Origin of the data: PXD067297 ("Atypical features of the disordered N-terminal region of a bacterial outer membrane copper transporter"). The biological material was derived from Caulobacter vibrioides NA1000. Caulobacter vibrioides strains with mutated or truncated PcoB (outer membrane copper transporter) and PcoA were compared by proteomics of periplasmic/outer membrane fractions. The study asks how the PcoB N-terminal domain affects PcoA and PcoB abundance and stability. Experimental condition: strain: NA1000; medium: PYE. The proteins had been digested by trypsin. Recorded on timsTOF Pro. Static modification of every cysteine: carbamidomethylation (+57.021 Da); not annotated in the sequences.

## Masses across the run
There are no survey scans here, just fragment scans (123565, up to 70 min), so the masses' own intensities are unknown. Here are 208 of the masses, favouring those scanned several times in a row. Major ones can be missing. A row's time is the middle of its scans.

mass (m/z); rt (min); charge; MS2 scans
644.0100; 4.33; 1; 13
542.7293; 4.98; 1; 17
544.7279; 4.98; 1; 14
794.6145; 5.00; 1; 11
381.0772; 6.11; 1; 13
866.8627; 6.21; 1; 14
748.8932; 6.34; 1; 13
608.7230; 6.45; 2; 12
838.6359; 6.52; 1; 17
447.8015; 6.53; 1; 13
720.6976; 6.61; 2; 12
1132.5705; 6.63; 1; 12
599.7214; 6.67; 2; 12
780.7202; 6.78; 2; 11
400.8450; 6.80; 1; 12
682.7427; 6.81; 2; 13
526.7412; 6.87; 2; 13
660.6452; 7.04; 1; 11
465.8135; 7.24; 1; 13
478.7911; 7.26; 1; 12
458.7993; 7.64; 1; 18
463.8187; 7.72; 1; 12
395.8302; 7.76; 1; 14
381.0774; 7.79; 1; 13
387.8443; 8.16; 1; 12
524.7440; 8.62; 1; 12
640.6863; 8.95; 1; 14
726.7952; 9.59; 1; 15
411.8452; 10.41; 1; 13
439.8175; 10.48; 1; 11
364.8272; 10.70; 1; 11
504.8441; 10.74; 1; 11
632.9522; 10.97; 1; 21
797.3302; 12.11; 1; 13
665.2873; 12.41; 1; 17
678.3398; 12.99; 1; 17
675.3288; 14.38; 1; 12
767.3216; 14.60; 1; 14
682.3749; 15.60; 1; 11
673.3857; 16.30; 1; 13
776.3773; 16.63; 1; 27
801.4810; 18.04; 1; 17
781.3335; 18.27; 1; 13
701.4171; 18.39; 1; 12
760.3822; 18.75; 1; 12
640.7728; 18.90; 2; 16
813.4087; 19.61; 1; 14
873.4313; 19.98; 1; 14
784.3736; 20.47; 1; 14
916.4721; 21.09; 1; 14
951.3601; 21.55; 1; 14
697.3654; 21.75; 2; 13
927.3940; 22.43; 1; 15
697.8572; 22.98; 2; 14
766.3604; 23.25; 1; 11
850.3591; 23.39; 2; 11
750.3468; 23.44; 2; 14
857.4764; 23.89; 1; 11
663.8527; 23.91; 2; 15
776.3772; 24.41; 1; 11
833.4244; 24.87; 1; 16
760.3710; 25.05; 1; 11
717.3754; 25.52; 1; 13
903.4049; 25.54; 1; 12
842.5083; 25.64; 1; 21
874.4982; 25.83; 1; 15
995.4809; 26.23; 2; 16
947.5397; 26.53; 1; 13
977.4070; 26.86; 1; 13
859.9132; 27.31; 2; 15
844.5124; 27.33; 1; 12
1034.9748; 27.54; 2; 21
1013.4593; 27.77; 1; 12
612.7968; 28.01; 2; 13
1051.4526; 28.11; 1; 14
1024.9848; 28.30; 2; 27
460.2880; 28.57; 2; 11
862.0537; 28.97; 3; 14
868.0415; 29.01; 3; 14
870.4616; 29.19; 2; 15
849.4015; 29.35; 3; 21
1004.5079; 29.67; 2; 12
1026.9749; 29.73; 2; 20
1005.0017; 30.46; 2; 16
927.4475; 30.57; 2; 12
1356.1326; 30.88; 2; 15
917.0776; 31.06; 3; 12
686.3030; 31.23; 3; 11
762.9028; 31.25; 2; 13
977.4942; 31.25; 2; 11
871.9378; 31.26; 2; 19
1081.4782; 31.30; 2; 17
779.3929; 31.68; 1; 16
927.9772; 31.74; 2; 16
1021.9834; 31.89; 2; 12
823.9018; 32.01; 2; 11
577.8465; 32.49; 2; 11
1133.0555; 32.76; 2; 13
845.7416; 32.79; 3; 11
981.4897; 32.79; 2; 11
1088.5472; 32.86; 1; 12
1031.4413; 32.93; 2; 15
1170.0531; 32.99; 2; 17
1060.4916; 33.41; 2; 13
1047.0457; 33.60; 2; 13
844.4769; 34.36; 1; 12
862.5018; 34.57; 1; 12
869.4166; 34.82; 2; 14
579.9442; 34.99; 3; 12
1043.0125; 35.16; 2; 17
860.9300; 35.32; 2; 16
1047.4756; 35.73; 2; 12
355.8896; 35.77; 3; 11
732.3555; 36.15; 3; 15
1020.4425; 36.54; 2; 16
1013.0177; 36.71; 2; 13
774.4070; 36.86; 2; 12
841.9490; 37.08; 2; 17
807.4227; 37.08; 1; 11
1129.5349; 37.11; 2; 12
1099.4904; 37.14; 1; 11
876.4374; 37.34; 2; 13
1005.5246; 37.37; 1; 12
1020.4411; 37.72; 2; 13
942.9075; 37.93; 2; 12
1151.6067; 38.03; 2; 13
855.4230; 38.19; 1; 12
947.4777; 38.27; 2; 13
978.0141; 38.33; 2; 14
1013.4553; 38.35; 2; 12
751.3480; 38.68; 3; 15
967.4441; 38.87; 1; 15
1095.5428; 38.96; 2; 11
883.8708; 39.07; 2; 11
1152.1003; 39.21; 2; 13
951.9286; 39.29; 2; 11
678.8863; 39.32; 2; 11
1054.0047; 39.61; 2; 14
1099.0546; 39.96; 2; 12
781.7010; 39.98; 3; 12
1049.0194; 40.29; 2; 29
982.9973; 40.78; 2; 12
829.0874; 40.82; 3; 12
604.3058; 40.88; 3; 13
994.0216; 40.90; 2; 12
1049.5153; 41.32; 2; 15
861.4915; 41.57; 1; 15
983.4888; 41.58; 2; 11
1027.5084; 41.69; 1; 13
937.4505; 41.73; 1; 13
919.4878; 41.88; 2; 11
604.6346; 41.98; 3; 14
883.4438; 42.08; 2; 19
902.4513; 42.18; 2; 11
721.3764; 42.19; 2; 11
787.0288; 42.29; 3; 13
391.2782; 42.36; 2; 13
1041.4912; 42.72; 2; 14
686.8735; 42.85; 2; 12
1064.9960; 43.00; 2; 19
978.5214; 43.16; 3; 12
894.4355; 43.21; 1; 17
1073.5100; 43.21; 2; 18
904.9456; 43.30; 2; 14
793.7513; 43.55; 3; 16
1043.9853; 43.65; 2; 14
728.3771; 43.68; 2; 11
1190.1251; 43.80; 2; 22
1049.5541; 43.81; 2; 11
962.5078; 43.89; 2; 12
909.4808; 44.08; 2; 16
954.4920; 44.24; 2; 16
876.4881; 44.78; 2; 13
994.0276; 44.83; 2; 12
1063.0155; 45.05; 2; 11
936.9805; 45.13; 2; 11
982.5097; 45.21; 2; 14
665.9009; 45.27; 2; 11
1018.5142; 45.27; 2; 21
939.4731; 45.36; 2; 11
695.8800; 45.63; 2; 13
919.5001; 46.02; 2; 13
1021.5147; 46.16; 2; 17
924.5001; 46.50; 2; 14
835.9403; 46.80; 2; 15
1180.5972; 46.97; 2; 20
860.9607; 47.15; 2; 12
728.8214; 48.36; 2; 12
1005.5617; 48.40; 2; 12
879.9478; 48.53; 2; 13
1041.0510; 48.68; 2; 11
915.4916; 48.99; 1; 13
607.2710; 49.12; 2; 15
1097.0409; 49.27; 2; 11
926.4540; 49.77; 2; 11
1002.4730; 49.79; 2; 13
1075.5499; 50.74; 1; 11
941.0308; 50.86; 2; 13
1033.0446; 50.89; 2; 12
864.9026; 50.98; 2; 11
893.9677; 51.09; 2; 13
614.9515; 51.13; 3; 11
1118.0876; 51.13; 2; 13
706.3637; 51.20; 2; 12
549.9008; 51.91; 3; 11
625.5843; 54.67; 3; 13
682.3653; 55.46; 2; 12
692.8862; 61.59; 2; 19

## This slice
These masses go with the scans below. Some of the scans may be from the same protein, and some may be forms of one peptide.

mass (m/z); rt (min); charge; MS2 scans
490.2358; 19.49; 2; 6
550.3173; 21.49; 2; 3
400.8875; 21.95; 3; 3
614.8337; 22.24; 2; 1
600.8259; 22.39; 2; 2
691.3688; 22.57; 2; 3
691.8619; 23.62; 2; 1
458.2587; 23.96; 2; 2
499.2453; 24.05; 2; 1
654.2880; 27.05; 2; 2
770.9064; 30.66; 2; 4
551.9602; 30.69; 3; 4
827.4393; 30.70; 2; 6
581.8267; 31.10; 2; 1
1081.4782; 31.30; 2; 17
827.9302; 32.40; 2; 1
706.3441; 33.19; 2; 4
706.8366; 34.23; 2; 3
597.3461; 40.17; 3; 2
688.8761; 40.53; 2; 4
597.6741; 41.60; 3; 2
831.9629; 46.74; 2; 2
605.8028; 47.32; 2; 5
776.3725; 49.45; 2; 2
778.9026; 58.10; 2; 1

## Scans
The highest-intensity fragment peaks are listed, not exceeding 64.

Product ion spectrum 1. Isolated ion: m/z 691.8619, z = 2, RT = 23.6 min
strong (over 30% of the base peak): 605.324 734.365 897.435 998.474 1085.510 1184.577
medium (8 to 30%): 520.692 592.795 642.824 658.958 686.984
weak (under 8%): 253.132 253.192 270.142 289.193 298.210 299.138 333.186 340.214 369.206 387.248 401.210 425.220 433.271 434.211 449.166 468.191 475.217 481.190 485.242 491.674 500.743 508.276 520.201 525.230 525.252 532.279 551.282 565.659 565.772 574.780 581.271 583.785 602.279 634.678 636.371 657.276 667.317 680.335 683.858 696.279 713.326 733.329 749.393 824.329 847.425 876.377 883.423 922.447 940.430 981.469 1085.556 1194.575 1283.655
Putative IDs:
1. VVVSTYQ(deam)SVSGAGK (99%)
Source protein: Aspartate-semialdehyde dehydrogenase (asd, A0A0H3C356)
Peak labels:
b3 298.210
y5-H2O 401.210
int(STYQ(deam)) 481.190
y12-H2O++ 583.785
y12++ 592.795
y7 605.324
y8 734.365
b8-H2O 847.425
y9 897.435
y10-NH3 981.469
y10 998.474
y11 1085.510
y12 1184.577
y13 1283.655

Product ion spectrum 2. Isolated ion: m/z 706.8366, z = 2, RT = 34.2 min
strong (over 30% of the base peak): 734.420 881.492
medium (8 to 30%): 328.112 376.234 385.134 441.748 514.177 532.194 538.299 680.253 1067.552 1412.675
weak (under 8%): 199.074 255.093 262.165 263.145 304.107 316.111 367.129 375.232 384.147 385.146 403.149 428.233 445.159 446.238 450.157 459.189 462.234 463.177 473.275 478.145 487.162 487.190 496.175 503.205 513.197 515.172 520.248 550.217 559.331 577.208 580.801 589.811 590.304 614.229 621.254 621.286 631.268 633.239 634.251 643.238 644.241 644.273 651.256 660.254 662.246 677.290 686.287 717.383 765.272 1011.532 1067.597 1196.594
Putative IDs:
1. ESQ(deam)GEFPVYISR (99%)
Source protein: Aspartate-semialdehyde dehydrogenase (asd, A0A0H3C356)
Peak labels:
b2-H2O 199.074
b3-H2O 328.112
y3 375.232
b4-H2O 385.134
b4 403.149
int(PVYI) 473.275
b5-H2O 514.177
b5-NH3 515.172
b5 532.194
y4 538.299
y6-NH3 717.383
y6 734.420
y7 881.492
y9 1067.552
y10 1196.594
precursor 1412.675

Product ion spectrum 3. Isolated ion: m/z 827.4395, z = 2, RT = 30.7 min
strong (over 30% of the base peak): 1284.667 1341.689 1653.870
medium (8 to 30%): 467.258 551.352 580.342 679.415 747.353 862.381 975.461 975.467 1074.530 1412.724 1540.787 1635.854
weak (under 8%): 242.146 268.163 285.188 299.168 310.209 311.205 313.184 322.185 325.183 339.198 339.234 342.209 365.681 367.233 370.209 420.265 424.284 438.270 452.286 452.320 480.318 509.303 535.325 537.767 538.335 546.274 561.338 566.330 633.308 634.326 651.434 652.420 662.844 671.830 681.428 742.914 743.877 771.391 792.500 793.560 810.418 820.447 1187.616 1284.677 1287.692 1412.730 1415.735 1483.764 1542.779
Putative IDs:
1. IGAAGPIVIDNSSHFR (99%)
Source protein: Aspartate-semialdehyde dehydrogenase (asd, A0A0H3C356)
Peak labels:
b3 242.146
int(GPI) 268.163
int(PIV) 310.209
b4 313.184
y2 322.185
int(GPIV) 367.233
b5 370.209
b6 467.258
y9++ 537.767
y4 546.274
b7 580.342
y5 633.308
y11-NH3++ 634.326
y12-NH3++ 662.844
b8 679.415
y6 747.353
b9 792.500
y7 862.381
y8 975.467
y9 1074.530
y10 1187.616
y11 1284.667
y12 1341.689
y13 1412.730
y14 1483.764
y15 1540.787
precursor 1653.870

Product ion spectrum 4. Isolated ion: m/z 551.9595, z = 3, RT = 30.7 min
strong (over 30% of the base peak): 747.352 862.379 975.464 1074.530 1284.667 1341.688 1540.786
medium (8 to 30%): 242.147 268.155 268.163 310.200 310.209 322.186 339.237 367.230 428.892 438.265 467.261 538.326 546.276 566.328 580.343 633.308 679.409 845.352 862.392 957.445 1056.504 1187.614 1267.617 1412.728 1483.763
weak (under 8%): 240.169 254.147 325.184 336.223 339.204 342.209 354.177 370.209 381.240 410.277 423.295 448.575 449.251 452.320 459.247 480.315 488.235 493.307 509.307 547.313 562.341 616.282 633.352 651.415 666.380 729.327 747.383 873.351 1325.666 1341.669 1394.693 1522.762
The same neutral mass as scan 3, at another charge and at about the same time. Recurring here: scan 3's y8, y9, y10, y11, y12, y13, y14 and y15.
Putative IDs:
1. IGAAGPIVIDNSSHFR (99%)
Source protein: Aspartate-semialdehyde dehydrogenase (asd, A0A0H3C356)
Peak labels:
b3 242.147
int(GPI) 268.163
int(PIV) 310.209
y2 322.186
int(AGPI) 339.204
int(GPIV) 367.230
b5 370.209
int(PIVI) 423.295
b6-H2O 449.251
y3 459.247
b6 467.261
y8++ 488.235
int(PIVID) 538.326
y4 546.276
b7 580.343
y5-NH3 616.282
y5 633.308
a8 651.415
b8 679.409
y6 747.352
y7-NH3 845.352
y7 862.379
y8-H2O 957.445
y8 975.464
y9 1074.530
y10 1187.614
y11 1284.667
y12 1341.688
y13 1412.728
y14 1483.763
y15-H2O 1522.762
y15 1540.786

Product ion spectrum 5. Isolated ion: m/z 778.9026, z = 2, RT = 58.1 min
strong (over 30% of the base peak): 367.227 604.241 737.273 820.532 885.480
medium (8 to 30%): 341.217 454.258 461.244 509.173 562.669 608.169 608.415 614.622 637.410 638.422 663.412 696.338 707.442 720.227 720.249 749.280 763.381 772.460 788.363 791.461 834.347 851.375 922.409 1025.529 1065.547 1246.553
Putative IDs:
1. LNIPVVAILDTNCD (80%)
Source protein: Small ribosomal subunit protein uS2 (rpsB, B8GWS3), if the peptide is right
Peak labels:
b3 341.217
b7 707.442
y6-NH3 720.249
y6 737.273
b8 820.532

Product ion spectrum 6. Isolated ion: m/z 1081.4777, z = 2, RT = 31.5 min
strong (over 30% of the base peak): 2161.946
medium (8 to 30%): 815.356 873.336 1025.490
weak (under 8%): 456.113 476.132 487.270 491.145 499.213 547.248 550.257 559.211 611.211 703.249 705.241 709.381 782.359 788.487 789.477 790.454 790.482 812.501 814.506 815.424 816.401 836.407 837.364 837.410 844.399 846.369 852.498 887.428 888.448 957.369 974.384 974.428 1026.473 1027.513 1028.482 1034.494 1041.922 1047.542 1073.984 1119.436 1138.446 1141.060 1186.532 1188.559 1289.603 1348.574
Putative IDs:
1. TNCDPDGITYPIPGNDDAAR (90%)
Source protein: Small ribosomal subunit protein uS2 (rpsB, B8GWS3)
Peak labels:
y5 547.248
y8 815.356
y16++ 836.407
b8 873.336
b9-NH3 957.369
b9 974.384
y10 1025.490
b10-H2O 1119.436
y11 1188.559
y12 1289.603
precursor 2161.946

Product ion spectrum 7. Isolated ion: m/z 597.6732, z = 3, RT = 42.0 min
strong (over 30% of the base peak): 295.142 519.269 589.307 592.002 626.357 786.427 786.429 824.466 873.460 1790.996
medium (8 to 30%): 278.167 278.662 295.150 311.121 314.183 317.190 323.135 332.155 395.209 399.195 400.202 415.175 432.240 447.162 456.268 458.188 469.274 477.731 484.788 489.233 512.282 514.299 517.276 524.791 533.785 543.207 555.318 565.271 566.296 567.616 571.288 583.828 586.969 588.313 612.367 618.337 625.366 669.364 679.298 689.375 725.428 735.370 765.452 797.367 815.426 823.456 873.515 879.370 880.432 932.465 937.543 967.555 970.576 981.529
Putative IDs:
1. KGAALNAVQ(deam)IAQLLHDK (99%)
Source protein: Aspartate-semialdehyde dehydrogenase (asd, A0A0H3C356)
Peak labels:
b6++ 278.167
y3 399.195
y8++ 469.274
y4 512.282
y9-H2O++ 524.791
b6 555.318
b12++ 583.828
precursor-NH3+++ 592.002
y5 625.366
b7 626.357
b8 725.428
b15++ 765.452
y16-NH3++ 823.456
y7 824.466
y8 937.543
b10 967.555
precursor 1790.996

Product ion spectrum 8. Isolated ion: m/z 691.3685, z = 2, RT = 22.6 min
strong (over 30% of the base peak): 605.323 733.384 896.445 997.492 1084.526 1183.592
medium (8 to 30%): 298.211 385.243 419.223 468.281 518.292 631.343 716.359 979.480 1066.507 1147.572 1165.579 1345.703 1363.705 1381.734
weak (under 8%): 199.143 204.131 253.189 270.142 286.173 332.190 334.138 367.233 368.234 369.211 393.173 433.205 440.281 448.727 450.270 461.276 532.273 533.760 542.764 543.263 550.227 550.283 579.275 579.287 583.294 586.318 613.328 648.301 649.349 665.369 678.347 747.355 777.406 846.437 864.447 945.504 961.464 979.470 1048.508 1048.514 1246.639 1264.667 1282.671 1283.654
Compared with scan 1, this peptide measures about 0.99 Da lighter. Shared peaks include that scan's b3 and y7. Shifted by that mass: scan 1's y8 to 733.384, y9 to 896.445, y10 to 997.492, y11 to 1084.526, y12 to 1183.592.
Putative IDs:
1. VVVSTYQSVSGAGK (99%)
Source protein: Aspartate-semialdehyde dehydrogenase (asd, A0A0H3C356)
Peak labels:
b2 199.143
y2 204.131
int(VVS) 286.173
b3 298.211
y4 332.190
b4-H2O 367.233
b4 385.243
int(TYQ) 393.173
y5 419.223
y9++ 448.727
b5-H2O 468.281
y6 518.292
y11-H2O++ 533.760
y11++ 542.764
y12-H2O++ 583.294
y7 605.323
b6-H2O 631.343
b6 649.349
y8-NH3 716.359
y8 733.384
b7 777.406
b8-H2O 846.437
b8 864.447
y9 896.445
b9-H2O 945.504
y10-H2O 979.480
y10 997.492
y11-H2O 1066.507
y11 1084.526
y12-H2O 1165.579
y12 1183.592
y13 1282.671
precursor 1381.734

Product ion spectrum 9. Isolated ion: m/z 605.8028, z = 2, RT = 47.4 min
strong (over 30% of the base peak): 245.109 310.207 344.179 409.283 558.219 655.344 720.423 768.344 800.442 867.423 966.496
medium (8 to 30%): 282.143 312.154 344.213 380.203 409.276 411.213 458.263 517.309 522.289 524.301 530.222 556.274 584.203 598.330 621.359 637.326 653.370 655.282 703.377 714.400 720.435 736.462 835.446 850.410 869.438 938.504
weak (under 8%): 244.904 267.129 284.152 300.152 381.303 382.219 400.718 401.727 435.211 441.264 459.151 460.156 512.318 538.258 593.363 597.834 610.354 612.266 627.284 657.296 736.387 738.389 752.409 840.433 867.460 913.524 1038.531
Putative IDs:
1. MDPDVPLVVPE (99%)
Source protein: Aspartate-semialdehyde dehydrogenase (asd, A0A0H3C356)
Peak labels:
y2 245.109
int(PDV) 312.154
y3 344.179
int(VPLV) 409.276
b4 459.151
int(PDVPL) 522.289
a5 530.222
b5 558.219
int(PDVPLV) 621.359
y6 653.370
b6 655.282
b7 768.344
b8 867.423
y8 867.460
b9 966.496

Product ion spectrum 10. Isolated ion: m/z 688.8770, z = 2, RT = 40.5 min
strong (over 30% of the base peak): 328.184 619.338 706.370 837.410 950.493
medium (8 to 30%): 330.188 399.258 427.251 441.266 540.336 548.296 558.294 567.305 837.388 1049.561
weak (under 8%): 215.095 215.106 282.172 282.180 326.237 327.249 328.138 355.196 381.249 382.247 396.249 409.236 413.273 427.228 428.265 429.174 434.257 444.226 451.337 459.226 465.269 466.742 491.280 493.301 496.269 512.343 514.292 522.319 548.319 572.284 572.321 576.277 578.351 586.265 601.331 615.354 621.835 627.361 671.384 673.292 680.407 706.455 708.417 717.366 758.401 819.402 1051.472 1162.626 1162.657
Putative IDs:
1. VDLVLMSAGGSISK (99%)
Source protein: Aspartate-semialdehyde dehydrogenase (asd, A0A0H3C356)
Peak labels:
b2 215.106
b3 328.184
a4 399.258
b4 427.251
y4 434.257
int(DLVL) 441.266
y10-H2O++ 466.742
y5 491.280
a5 512.343
b5-H2O 522.319
b5 540.336
y6 548.296
y7-H2O 601.331
y7 619.338
b6 671.384
y8 706.370
b7 758.401
y9-H2O 819.402
y9 837.410
y10 950.493
y11 1049.561
y12 1162.657

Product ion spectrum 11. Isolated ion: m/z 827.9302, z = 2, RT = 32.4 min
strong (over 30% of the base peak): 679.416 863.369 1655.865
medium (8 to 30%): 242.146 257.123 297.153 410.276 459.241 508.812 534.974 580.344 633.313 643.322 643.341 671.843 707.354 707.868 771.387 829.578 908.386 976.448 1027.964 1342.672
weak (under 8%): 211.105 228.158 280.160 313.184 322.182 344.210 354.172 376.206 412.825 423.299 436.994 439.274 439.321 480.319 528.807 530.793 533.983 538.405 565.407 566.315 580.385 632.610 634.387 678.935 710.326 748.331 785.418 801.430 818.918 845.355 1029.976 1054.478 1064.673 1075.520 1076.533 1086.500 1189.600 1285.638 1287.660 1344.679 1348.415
Against scan 3, this peptide measures about 0.98 Da heavier. Recurring here: that scan's b3, b4, b7, b8, y2 and y5. Shifted by that mass: scan 3's y6 to 748.331, y7 to 863.369, y8 to 976.448, y9 to 1075.520, y11 to 1285.638.
Putative IDs:
1. IGAAGPIVIDN(deam)SSHFR (99%)
Source protein: Aspartate-semialdehyde dehydrogenase (asd, A0A0H3C356)
Peak labels:
b3 242.146
int(GAAG) 257.123
int(AAGP) 297.153
b4 313.184
y2 322.182
y3 459.241
b7 580.344
y5 633.313
y11++ 643.322
y12++ 671.843
b8 679.416
y13++ 707.354
y6 748.331
y15++ 771.387
precursor-H2O++ 818.918
y7-H2O 845.355
y7 863.369
y8 976.448
y9 1075.520
y9 isotope 1076.533
y11 1285.638
y12 1342.672

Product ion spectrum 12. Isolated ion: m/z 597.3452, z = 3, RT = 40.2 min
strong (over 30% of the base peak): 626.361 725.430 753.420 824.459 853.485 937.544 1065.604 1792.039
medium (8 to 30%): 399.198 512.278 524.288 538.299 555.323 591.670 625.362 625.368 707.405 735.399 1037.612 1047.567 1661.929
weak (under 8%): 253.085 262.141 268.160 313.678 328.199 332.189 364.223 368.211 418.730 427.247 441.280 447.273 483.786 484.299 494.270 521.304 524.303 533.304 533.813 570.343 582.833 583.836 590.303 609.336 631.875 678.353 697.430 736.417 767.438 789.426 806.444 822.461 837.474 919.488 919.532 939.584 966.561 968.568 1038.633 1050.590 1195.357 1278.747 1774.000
Compared with scan 7, the neutral mass is about 0.98 Da lighter. Shared peaks include that scan's b6, b7, b8, y3, y4, y5, y7 and y8. Moved by the same mass: scan 7's b10 to 966.561.
Putative IDs:
1. KGAALNAVQIAQLLHDK (99%)
Source protein: Aspartate-semialdehyde dehydrogenase (asd, A0A0H3C356)
Peak labels:
y2 262.141
b4 328.199
y6-H2O++ 368.211
y3 399.198
b9-NH3++ 418.730
b9++ 427.247
b5 441.280
b10++ 483.786
y4-H2O 494.270
y4 512.278
y9-H2O++ 524.303
y9++ 533.304
b6-NH3 538.299
b6 555.323
y10++ 582.833
precursor-NH3+++ 591.670
b7-NH3 609.336
y5 625.368
b7 626.361
a8 697.430
b8 725.430
y6 753.420
y14++ 767.438
y7-H2O 806.444
b16++ 822.461
y7 824.459
b9 853.485
y8-H2O 919.532
y8 937.544
b10 966.561
b11 1037.612
y9 1065.604
b13 1278.747
y16 1661.929

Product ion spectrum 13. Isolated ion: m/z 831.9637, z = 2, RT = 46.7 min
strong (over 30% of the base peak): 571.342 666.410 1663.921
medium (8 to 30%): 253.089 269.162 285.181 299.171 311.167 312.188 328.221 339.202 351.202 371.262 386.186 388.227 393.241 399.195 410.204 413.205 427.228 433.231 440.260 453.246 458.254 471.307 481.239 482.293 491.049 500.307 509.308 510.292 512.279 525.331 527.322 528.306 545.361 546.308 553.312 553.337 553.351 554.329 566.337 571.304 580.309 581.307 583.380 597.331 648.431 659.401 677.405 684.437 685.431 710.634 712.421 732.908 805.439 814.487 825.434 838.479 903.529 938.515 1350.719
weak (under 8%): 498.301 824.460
Compared with scan 7, this peptide measures about 128.08 Da lighter. Shared peaks include that scan's y3 and y4. Moved by the same mass: scan 7's b6 to 427.228 (b5 here), b8 to 597.331 (b7 here).
Putative IDs:
1. GAALNAVQIAQ(deam)LLHDK (80%)
Source protein: Aspartate-semialdehyde dehydrogenase (asd, A0A0H3C356), if the peptide is right
Peak labels:
y3 399.195
b5-NH3 410.204
b5 427.228
b6-NH3 481.239
y4 512.279
b7-NH3 580.309
b7 597.331
y7 825.434
b9 838.479
y8 938.515
y12 1350.719

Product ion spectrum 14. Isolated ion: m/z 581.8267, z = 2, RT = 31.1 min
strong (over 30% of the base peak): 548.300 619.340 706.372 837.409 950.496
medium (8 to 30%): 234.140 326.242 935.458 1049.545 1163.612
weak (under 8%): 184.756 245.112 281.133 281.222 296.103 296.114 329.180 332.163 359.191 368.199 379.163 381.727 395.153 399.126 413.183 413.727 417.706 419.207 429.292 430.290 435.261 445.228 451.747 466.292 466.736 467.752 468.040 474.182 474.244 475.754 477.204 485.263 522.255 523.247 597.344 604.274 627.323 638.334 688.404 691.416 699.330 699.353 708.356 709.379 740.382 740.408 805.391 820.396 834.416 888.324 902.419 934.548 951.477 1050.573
Relative to scan 10, this peptide measures about 214.10 Da lighter. Recurring here: that scan's y6, y7, y8, y9, y10 and y11. Shifted by that mass: that scan's b5 to 326.242 (b3 here).
Putative IDs:
1. LVLMSAGGSISK (99%)
Source protein: Aspartate-semialdehyde dehydrogenase (asd, A0A0H3C356)
Peak labels:
y2 234.140
b3 326.242
int(LMS) 332.163
y9++ 419.207
y10-H2O++ 466.736
y5-NH3 474.244
y10++ 475.754
y6 548.300
b6-H2O 597.344
y7 619.340
y8 706.372
y9-NH3 820.396
y9 837.409
y10 950.496
y11 1049.545

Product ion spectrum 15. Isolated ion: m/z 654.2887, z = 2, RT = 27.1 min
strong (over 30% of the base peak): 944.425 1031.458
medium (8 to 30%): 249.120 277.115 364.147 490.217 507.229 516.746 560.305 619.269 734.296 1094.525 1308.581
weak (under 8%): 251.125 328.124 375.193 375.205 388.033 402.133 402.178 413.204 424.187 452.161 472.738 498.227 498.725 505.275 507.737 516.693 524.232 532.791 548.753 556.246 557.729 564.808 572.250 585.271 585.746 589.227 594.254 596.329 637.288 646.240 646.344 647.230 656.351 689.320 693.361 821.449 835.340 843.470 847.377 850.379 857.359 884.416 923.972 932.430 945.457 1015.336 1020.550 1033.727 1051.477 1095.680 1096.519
Putative IDs:
1. FESPLDEDEAR (99%)
Source protein: Aspartate-semialdehyde dehydrogenase (asd, A0A0H3C356)
Peak labels:
a2 249.120
b2 277.115
b3 364.147
y3 375.193
y7++ 424.187
y4 490.217
y9-H2O++ 507.229
y10-NH3++ 572.250
y5 619.269
b6 689.320
y6 734.296
y7 847.377
y8 944.425
y9 1031.458

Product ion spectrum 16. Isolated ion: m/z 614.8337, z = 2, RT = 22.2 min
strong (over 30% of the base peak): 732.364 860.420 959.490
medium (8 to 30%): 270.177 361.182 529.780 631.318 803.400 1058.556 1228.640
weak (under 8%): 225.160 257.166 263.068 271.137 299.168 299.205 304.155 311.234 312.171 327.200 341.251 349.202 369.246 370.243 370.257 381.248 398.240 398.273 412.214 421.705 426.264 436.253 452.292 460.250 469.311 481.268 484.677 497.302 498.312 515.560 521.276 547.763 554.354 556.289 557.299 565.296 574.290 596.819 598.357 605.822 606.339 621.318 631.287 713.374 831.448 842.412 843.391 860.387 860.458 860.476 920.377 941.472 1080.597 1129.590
Putative IDs:
1. VAVVGATGNVGRE (99%)
Source protein: Aspartate-semialdehyde dehydrogenase (asd, A0A0H3C356)
Peak labels:
b3 270.177
int(GNV) 271.137
int(AVVG) 327.200
a4 341.251
y3 361.182
b4 369.246
a5 398.273
y9-H2O++ 421.705
b5 426.264
y4 460.250
a6 469.311
b6 497.302
y11-NH3++ 521.276
y11++ 529.780
y5-H2O 556.289
y12++ 565.296
y5 574.290
b7 598.357
precursor-H2O++ 605.822
y6 631.318
y7 732.364
y8 803.400
y9-H2O 842.412
y9-NH3 843.391
y9 860.420
y10-H2O 941.472
y10 959.490
y11 1058.556
y12 1129.590

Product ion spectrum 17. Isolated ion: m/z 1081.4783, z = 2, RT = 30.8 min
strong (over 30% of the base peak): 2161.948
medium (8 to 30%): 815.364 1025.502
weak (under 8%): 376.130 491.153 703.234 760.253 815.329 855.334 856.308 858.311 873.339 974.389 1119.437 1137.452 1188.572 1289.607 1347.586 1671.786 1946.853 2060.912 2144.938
The same precursor as scan 6. Recurring here: that scan's b8, b9, y8, y10, y11 and y12.
Putative IDs:
1. TNCDPDGITYPIPGNDDAAR (99%)
Source protein: Small ribosomal subunit protein uS2 (rpsB, B8GWS3)
Peak labels:
b3 376.130
b4 491.153
b6 703.234
b7 760.253
y8 815.364
b8-H2O 855.334
b8-NH3 856.308
b8 873.339
b9 974.389
y10 1025.502
b10-H2O 1119.437
b10 1137.452
y11 1188.572
y12 1289.607
b12 1347.586
y16 1671.786
y18 1946.853
y19 2060.912
precursor 2161.948

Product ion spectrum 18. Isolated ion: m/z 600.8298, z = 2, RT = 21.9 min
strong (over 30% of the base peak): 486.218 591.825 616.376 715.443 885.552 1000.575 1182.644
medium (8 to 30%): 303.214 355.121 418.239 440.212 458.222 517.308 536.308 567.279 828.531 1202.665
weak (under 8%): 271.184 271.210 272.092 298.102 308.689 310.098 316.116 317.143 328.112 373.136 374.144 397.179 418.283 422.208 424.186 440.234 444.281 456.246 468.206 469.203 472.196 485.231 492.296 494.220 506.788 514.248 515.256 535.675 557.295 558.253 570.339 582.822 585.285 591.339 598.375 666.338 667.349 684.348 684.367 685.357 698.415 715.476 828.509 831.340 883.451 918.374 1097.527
Putative IDs:
1. EADGIVVVDKR (99%)
Source protein: Aspartate-semialdehyde dehydrogenase (asd, A0A0H3C356)
Peak labels:
b3-H2O 298.102
y2 303.214
y5++ 308.689
b3 316.116
b4-H2O 355.121
b4 373.136
y3 418.239
a5 458.222
b5-H2O 468.206
b5 486.218
y4 517.308
y10++ 536.308
a6 557.295
b6-H2O 567.279
b6 585.285
precursor-H2O++ 591.825
y5 616.376
b7-H2O 666.338
b7 684.348
y6-NH3 698.415
y6 715.443
y7 828.531
y8 885.552
y9 1000.575

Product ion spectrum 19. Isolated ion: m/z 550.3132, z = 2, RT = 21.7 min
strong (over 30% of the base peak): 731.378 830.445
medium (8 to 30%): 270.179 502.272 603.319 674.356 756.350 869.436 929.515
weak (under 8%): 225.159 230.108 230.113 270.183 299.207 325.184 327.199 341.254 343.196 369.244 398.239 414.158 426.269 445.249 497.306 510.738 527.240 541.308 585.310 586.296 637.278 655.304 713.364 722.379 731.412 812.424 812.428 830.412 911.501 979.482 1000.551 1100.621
Against scan 16, the neutral mass is about 129.04 Da lighter. Recurring here: that scan's b3, b5 and b6. Moved by the same mass: that scan's y5 to 445.249 (y4 here), y6 to 502.272 (y5 here), y7 to 603.319 (y6 here), y8 to 674.356 (y7 here), y9 to 731.378 (y8 here).
Putative IDs:
1. VAVVGATGNVGR (99%)
Source protein: Aspartate-semialdehyde dehydrogenase (asd, A0A0H3C356)
Peak labels:
int(GAT) 230.113
int(AVV) 270.179
b3 270.183
int(AVVG) 327.199
b5 426.269
y4 445.249
b6 497.306
y5 502.272
precursor-H2O++ 541.308
y6-H2O 585.310
y6-NH3 586.296
y6 603.319
y7 674.356
y8-H2O 713.364
y8 731.378
y9-H2O 812.428
y9 830.445
y10-H2O 911.501
y10 929.515
y11 1000.551

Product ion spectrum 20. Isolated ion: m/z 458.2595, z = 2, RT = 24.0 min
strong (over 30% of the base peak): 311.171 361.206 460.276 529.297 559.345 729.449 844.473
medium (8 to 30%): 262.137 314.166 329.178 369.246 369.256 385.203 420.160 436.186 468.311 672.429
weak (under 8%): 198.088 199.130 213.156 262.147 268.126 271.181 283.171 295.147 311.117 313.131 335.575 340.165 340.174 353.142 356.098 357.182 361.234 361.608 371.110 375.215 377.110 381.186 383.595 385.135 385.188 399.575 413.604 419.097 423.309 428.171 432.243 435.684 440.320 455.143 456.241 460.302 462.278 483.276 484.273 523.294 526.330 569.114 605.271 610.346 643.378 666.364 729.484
Putative IDs:
1. ADGIVVVDK (99%)
Source protein: Aspartate-semialdehyde dehydrogenase (asd, A0A0H3C356)
Peak labels:
y2 262.137
b4 357.182
y3 361.206
b5 456.241
y4 460.276
y5 559.345
y6 672.429
y7 729.449
y8 844.473

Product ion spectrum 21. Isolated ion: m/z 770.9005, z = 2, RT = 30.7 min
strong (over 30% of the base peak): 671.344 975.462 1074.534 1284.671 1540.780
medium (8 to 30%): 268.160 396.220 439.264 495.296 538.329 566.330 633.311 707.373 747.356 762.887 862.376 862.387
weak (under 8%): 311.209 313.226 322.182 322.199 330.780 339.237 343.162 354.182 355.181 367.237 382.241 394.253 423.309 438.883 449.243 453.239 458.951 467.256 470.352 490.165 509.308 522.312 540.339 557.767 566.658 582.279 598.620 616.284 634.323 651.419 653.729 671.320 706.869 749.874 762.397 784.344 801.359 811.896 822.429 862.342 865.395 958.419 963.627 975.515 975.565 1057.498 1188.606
Against scan 4, the neutral mass is about 113.07 Da lighter. Shared peaks include scan 4's y2, y5, y6, y7, y8, y9 and y11. Moved by the same mass: that scan's b6 to 354.182 (b5 here), b8 to 566.330 (b7 here).
Putative IDs:
1. GAAGPIVIDNSSHFR (99%)
Source protein: Aspartate-semialdehyde dehydrogenase (asd, A0A0H3C356)
Peak labels:
y2 322.182
int(IDN) 343.162
b5 354.182
int(GPIV) 367.237
a6 439.264
b6-H2O 449.243
b6 467.256
b7 566.330
y5-NH3 616.284
y5 633.311
y11-NH3++ 634.323
y12++ 671.344
y13++ 706.869
y6 747.356
precursor-NH3++ 762.397
y7 862.376
y8-NH3 958.419
y8 975.462
y9-NH3 1057.498
y9 1074.534
y11 1284.671
precursor 1540.780

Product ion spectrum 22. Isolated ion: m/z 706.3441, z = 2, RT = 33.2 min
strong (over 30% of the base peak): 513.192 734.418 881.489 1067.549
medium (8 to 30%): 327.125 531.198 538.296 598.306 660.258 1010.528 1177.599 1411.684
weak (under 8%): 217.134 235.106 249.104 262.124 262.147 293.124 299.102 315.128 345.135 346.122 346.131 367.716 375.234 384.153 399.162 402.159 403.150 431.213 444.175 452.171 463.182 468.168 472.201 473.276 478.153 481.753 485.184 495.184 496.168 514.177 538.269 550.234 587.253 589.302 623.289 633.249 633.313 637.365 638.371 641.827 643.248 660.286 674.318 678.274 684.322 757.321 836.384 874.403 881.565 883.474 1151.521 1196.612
Relative to scan 2, the neutral mass is about 0.98 Da lighter. The peaks in common include that scan's y3, y4, y6, y7 and y9. Moved by the same mass: that scan's b4 to 402.159, b5 to 531.198.
Putative IDs:
1. ESQGEFPVYISR (99%)
Source protein: Aspartate-semialdehyde dehydrogenase (asd, A0A0H3C356)
Peak labels:
y2 262.147
int(QGE) 315.128
b3-H2O 327.125
b3 345.135
y6++ 367.716
y3 375.234
b4-H2O 384.153
b4 402.159
int(PVYI) 473.276
b5-H2O 513.192
b5-NH3 514.177
b5 531.198
y4 538.296
y10-H2O++ 589.302
y10++ 598.306
y11-NH3++ 633.313
y5 637.365
y11++ 641.827
b6-H2O 660.258
b6 678.274
y6 734.418
b7-H2O 757.321
b8 874.403
y7 881.489
y8 1010.528
y9 1067.549
y10-H2O 1177.599
precursor 1411.684

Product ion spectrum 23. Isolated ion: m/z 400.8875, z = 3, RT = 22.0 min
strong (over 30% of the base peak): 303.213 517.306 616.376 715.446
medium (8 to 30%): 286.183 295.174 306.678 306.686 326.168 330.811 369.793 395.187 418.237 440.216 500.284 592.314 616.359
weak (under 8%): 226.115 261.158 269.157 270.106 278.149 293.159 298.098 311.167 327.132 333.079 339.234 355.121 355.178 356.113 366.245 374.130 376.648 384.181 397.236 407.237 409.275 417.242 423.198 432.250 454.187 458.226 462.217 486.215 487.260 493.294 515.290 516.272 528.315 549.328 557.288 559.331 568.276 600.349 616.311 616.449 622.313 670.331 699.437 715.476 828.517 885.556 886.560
Same neutral mass as scan 18, in a different charge state and at about the same time. Shared peaks include scan 18's b5, y2, y3, y4, y5, y6, y7 and y8.
Putative IDs:
1. EADGIVVVDKR (99%)
Source protein: Aspartate-semialdehyde dehydrogenase (asd, A0A0H3C356)
Peak labels:
y2-NH3 286.183
b3-H2O 298.098
y2 303.213
b4-H2O 355.121
y3 418.237
a5 458.226
b5 486.215
y4-NH3 500.284
y4 517.306
y5 616.376
y6 715.446
y7 828.517
y8 885.556

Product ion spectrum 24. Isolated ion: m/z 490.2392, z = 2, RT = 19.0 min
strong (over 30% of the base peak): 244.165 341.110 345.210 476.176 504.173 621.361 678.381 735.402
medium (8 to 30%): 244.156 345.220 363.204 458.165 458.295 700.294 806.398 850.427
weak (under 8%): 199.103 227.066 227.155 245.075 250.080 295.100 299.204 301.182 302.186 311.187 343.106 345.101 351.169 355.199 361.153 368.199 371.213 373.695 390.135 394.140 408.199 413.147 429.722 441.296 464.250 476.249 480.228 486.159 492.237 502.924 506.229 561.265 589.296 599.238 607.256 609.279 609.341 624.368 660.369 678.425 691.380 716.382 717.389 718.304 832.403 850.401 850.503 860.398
Putative IDs:
1. EDGGYITPK (99%)
Source protein: Aspartate-semialdehyde dehydrogenase (asd, A0A0H3C356)
Peak labels:
b2-H2O 227.066
y2 244.165
b2 245.075
y5++ 311.187
b4-H2O 341.110
y3 345.210
y7++ 368.199
y4 458.295
b5-H2O 504.173
y5 621.361
y6-H2O 660.369
y6 678.381
y7-H2O 717.389
b7-H2O 718.304
y7 735.402
y8 850.427

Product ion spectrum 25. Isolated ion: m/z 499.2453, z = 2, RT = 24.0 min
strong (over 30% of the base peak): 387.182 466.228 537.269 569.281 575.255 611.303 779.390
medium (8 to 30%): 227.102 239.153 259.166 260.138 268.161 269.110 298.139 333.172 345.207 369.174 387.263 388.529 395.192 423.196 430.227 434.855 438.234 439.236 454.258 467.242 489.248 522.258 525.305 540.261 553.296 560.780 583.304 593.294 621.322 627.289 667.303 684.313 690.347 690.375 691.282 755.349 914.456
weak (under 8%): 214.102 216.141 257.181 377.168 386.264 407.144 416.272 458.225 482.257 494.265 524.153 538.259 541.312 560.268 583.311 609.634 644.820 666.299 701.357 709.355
Putative IDs:
1. ELAPEAPAAE (98%)
Source protein: Small ribosomal subunit protein uS2 (rpsB, B8GWS3)
Peak labels:
int(APE) 298.139
y4-H2O 369.174
y4 387.182
int(PEAP) 395.192
y5 458.225
int(PEAPA) 466.228
b5-H2O 522.258
b5 540.261
a6 583.304
b6-H2O 593.294
b6 611.303
y7-H2O 666.299
y7 684.313
b7-H2O 690.347
y8 755.349
b8 779.390

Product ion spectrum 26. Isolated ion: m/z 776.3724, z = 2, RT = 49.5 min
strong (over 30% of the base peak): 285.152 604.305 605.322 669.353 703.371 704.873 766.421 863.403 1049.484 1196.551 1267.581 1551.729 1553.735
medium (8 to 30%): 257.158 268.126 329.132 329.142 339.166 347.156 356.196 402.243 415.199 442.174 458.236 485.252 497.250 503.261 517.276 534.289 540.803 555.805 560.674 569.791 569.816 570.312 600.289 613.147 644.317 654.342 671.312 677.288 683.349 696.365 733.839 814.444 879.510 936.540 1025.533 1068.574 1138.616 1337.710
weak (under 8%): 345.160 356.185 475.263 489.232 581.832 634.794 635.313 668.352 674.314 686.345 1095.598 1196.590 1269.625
Putative IDs:
1. NGLAFWCVSDNLR (99%)
Source protein: Aspartate-semialdehyde dehydrogenase (asd, A0A0H3C356)
Peak labels:
a3 257.158
b3-NH3 268.126
b3 285.152
b4-NH3 339.166
b4 356.196
y3 402.243
a5 475.263
b5-H2O 485.252
b5 503.261
y4 517.276
y5 604.305
y6-NH3 686.345
y6 703.371
y7 863.403
y8 1049.484
y9 1196.551
y10 1267.581
precursor 1551.729

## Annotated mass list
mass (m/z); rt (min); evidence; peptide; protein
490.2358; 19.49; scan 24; EDGGYITPK; asd
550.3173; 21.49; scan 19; VAVVGATGNVGR; asd
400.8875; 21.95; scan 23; EADGIVVVDKR; asd
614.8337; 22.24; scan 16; VAVVGATGNVGRE; asd
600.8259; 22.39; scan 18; EADGIVVVDKR; asd
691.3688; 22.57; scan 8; VVVSTYQSVSGAGK; asd
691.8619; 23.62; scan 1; VVVSTYQ(deam)SVSGAGK; asd
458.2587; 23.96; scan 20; ADGIVVVDK; asd
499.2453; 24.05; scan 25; ELAPEAPAAE; rpsB
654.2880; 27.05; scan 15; FESPLDEDEAR; asd
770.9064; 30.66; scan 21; GAAGPIVIDNSSHFR; asd
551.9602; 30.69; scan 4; IGAAGPIVIDNSSHFR; asd
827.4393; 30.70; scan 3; IGAAGPIVIDNSSHFR; asd
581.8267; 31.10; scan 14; LVLMSAGGSISK; asd
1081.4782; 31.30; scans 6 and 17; TNCDPDGITYPIPGNDDAAR; rpsB
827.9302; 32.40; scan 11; IGAAGPIVIDN(deam)SSHFR; asd
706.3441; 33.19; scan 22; ESQGEFPVYISR; asd
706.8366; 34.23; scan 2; ESQ(deam)GEFPVYISR; asd
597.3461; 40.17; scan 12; KGAALNAVQIAQLLHDK; asd
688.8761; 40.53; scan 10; VDLVLMSAGGSISK; asd
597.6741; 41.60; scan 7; KGAALNAVQ(deam)IAQLLHDK; asd
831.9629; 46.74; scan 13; GAALNAVQIAQ(deam)LLHDK (uncertain); asd, if the peptide is right
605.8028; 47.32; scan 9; MDPDVPLVVPE; asd
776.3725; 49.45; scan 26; NGLAFWCVSDNLR; asd
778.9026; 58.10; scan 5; LNIPVVAILDTNCD (uncertain); rpsB, if the peptide is right

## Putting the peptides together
- Scans 1, 2, 3, 4, 7, 8, 9, 10, 11, 12, 14, 15, 16, 18, 19, 20, 21, 22, 23, 24 and 26: 15 peptides of Aspartate-semialdehyde dehydrogenase (asd, A0A0H3C356). These scans cover residues 5-17, 65-78, 84-110, 150-163, 249-259, 264-295 and 304-333 of its 342 residues. Scan 13 may belong here too.
- Scans 6, 17 and 25: 2 peptides of Small ribosomal subunit protein uS2 (rpsB, B8GWS3). These scans cover residues 190-209 and 251-260 of its 268 residues. Scan 5 may belong here too.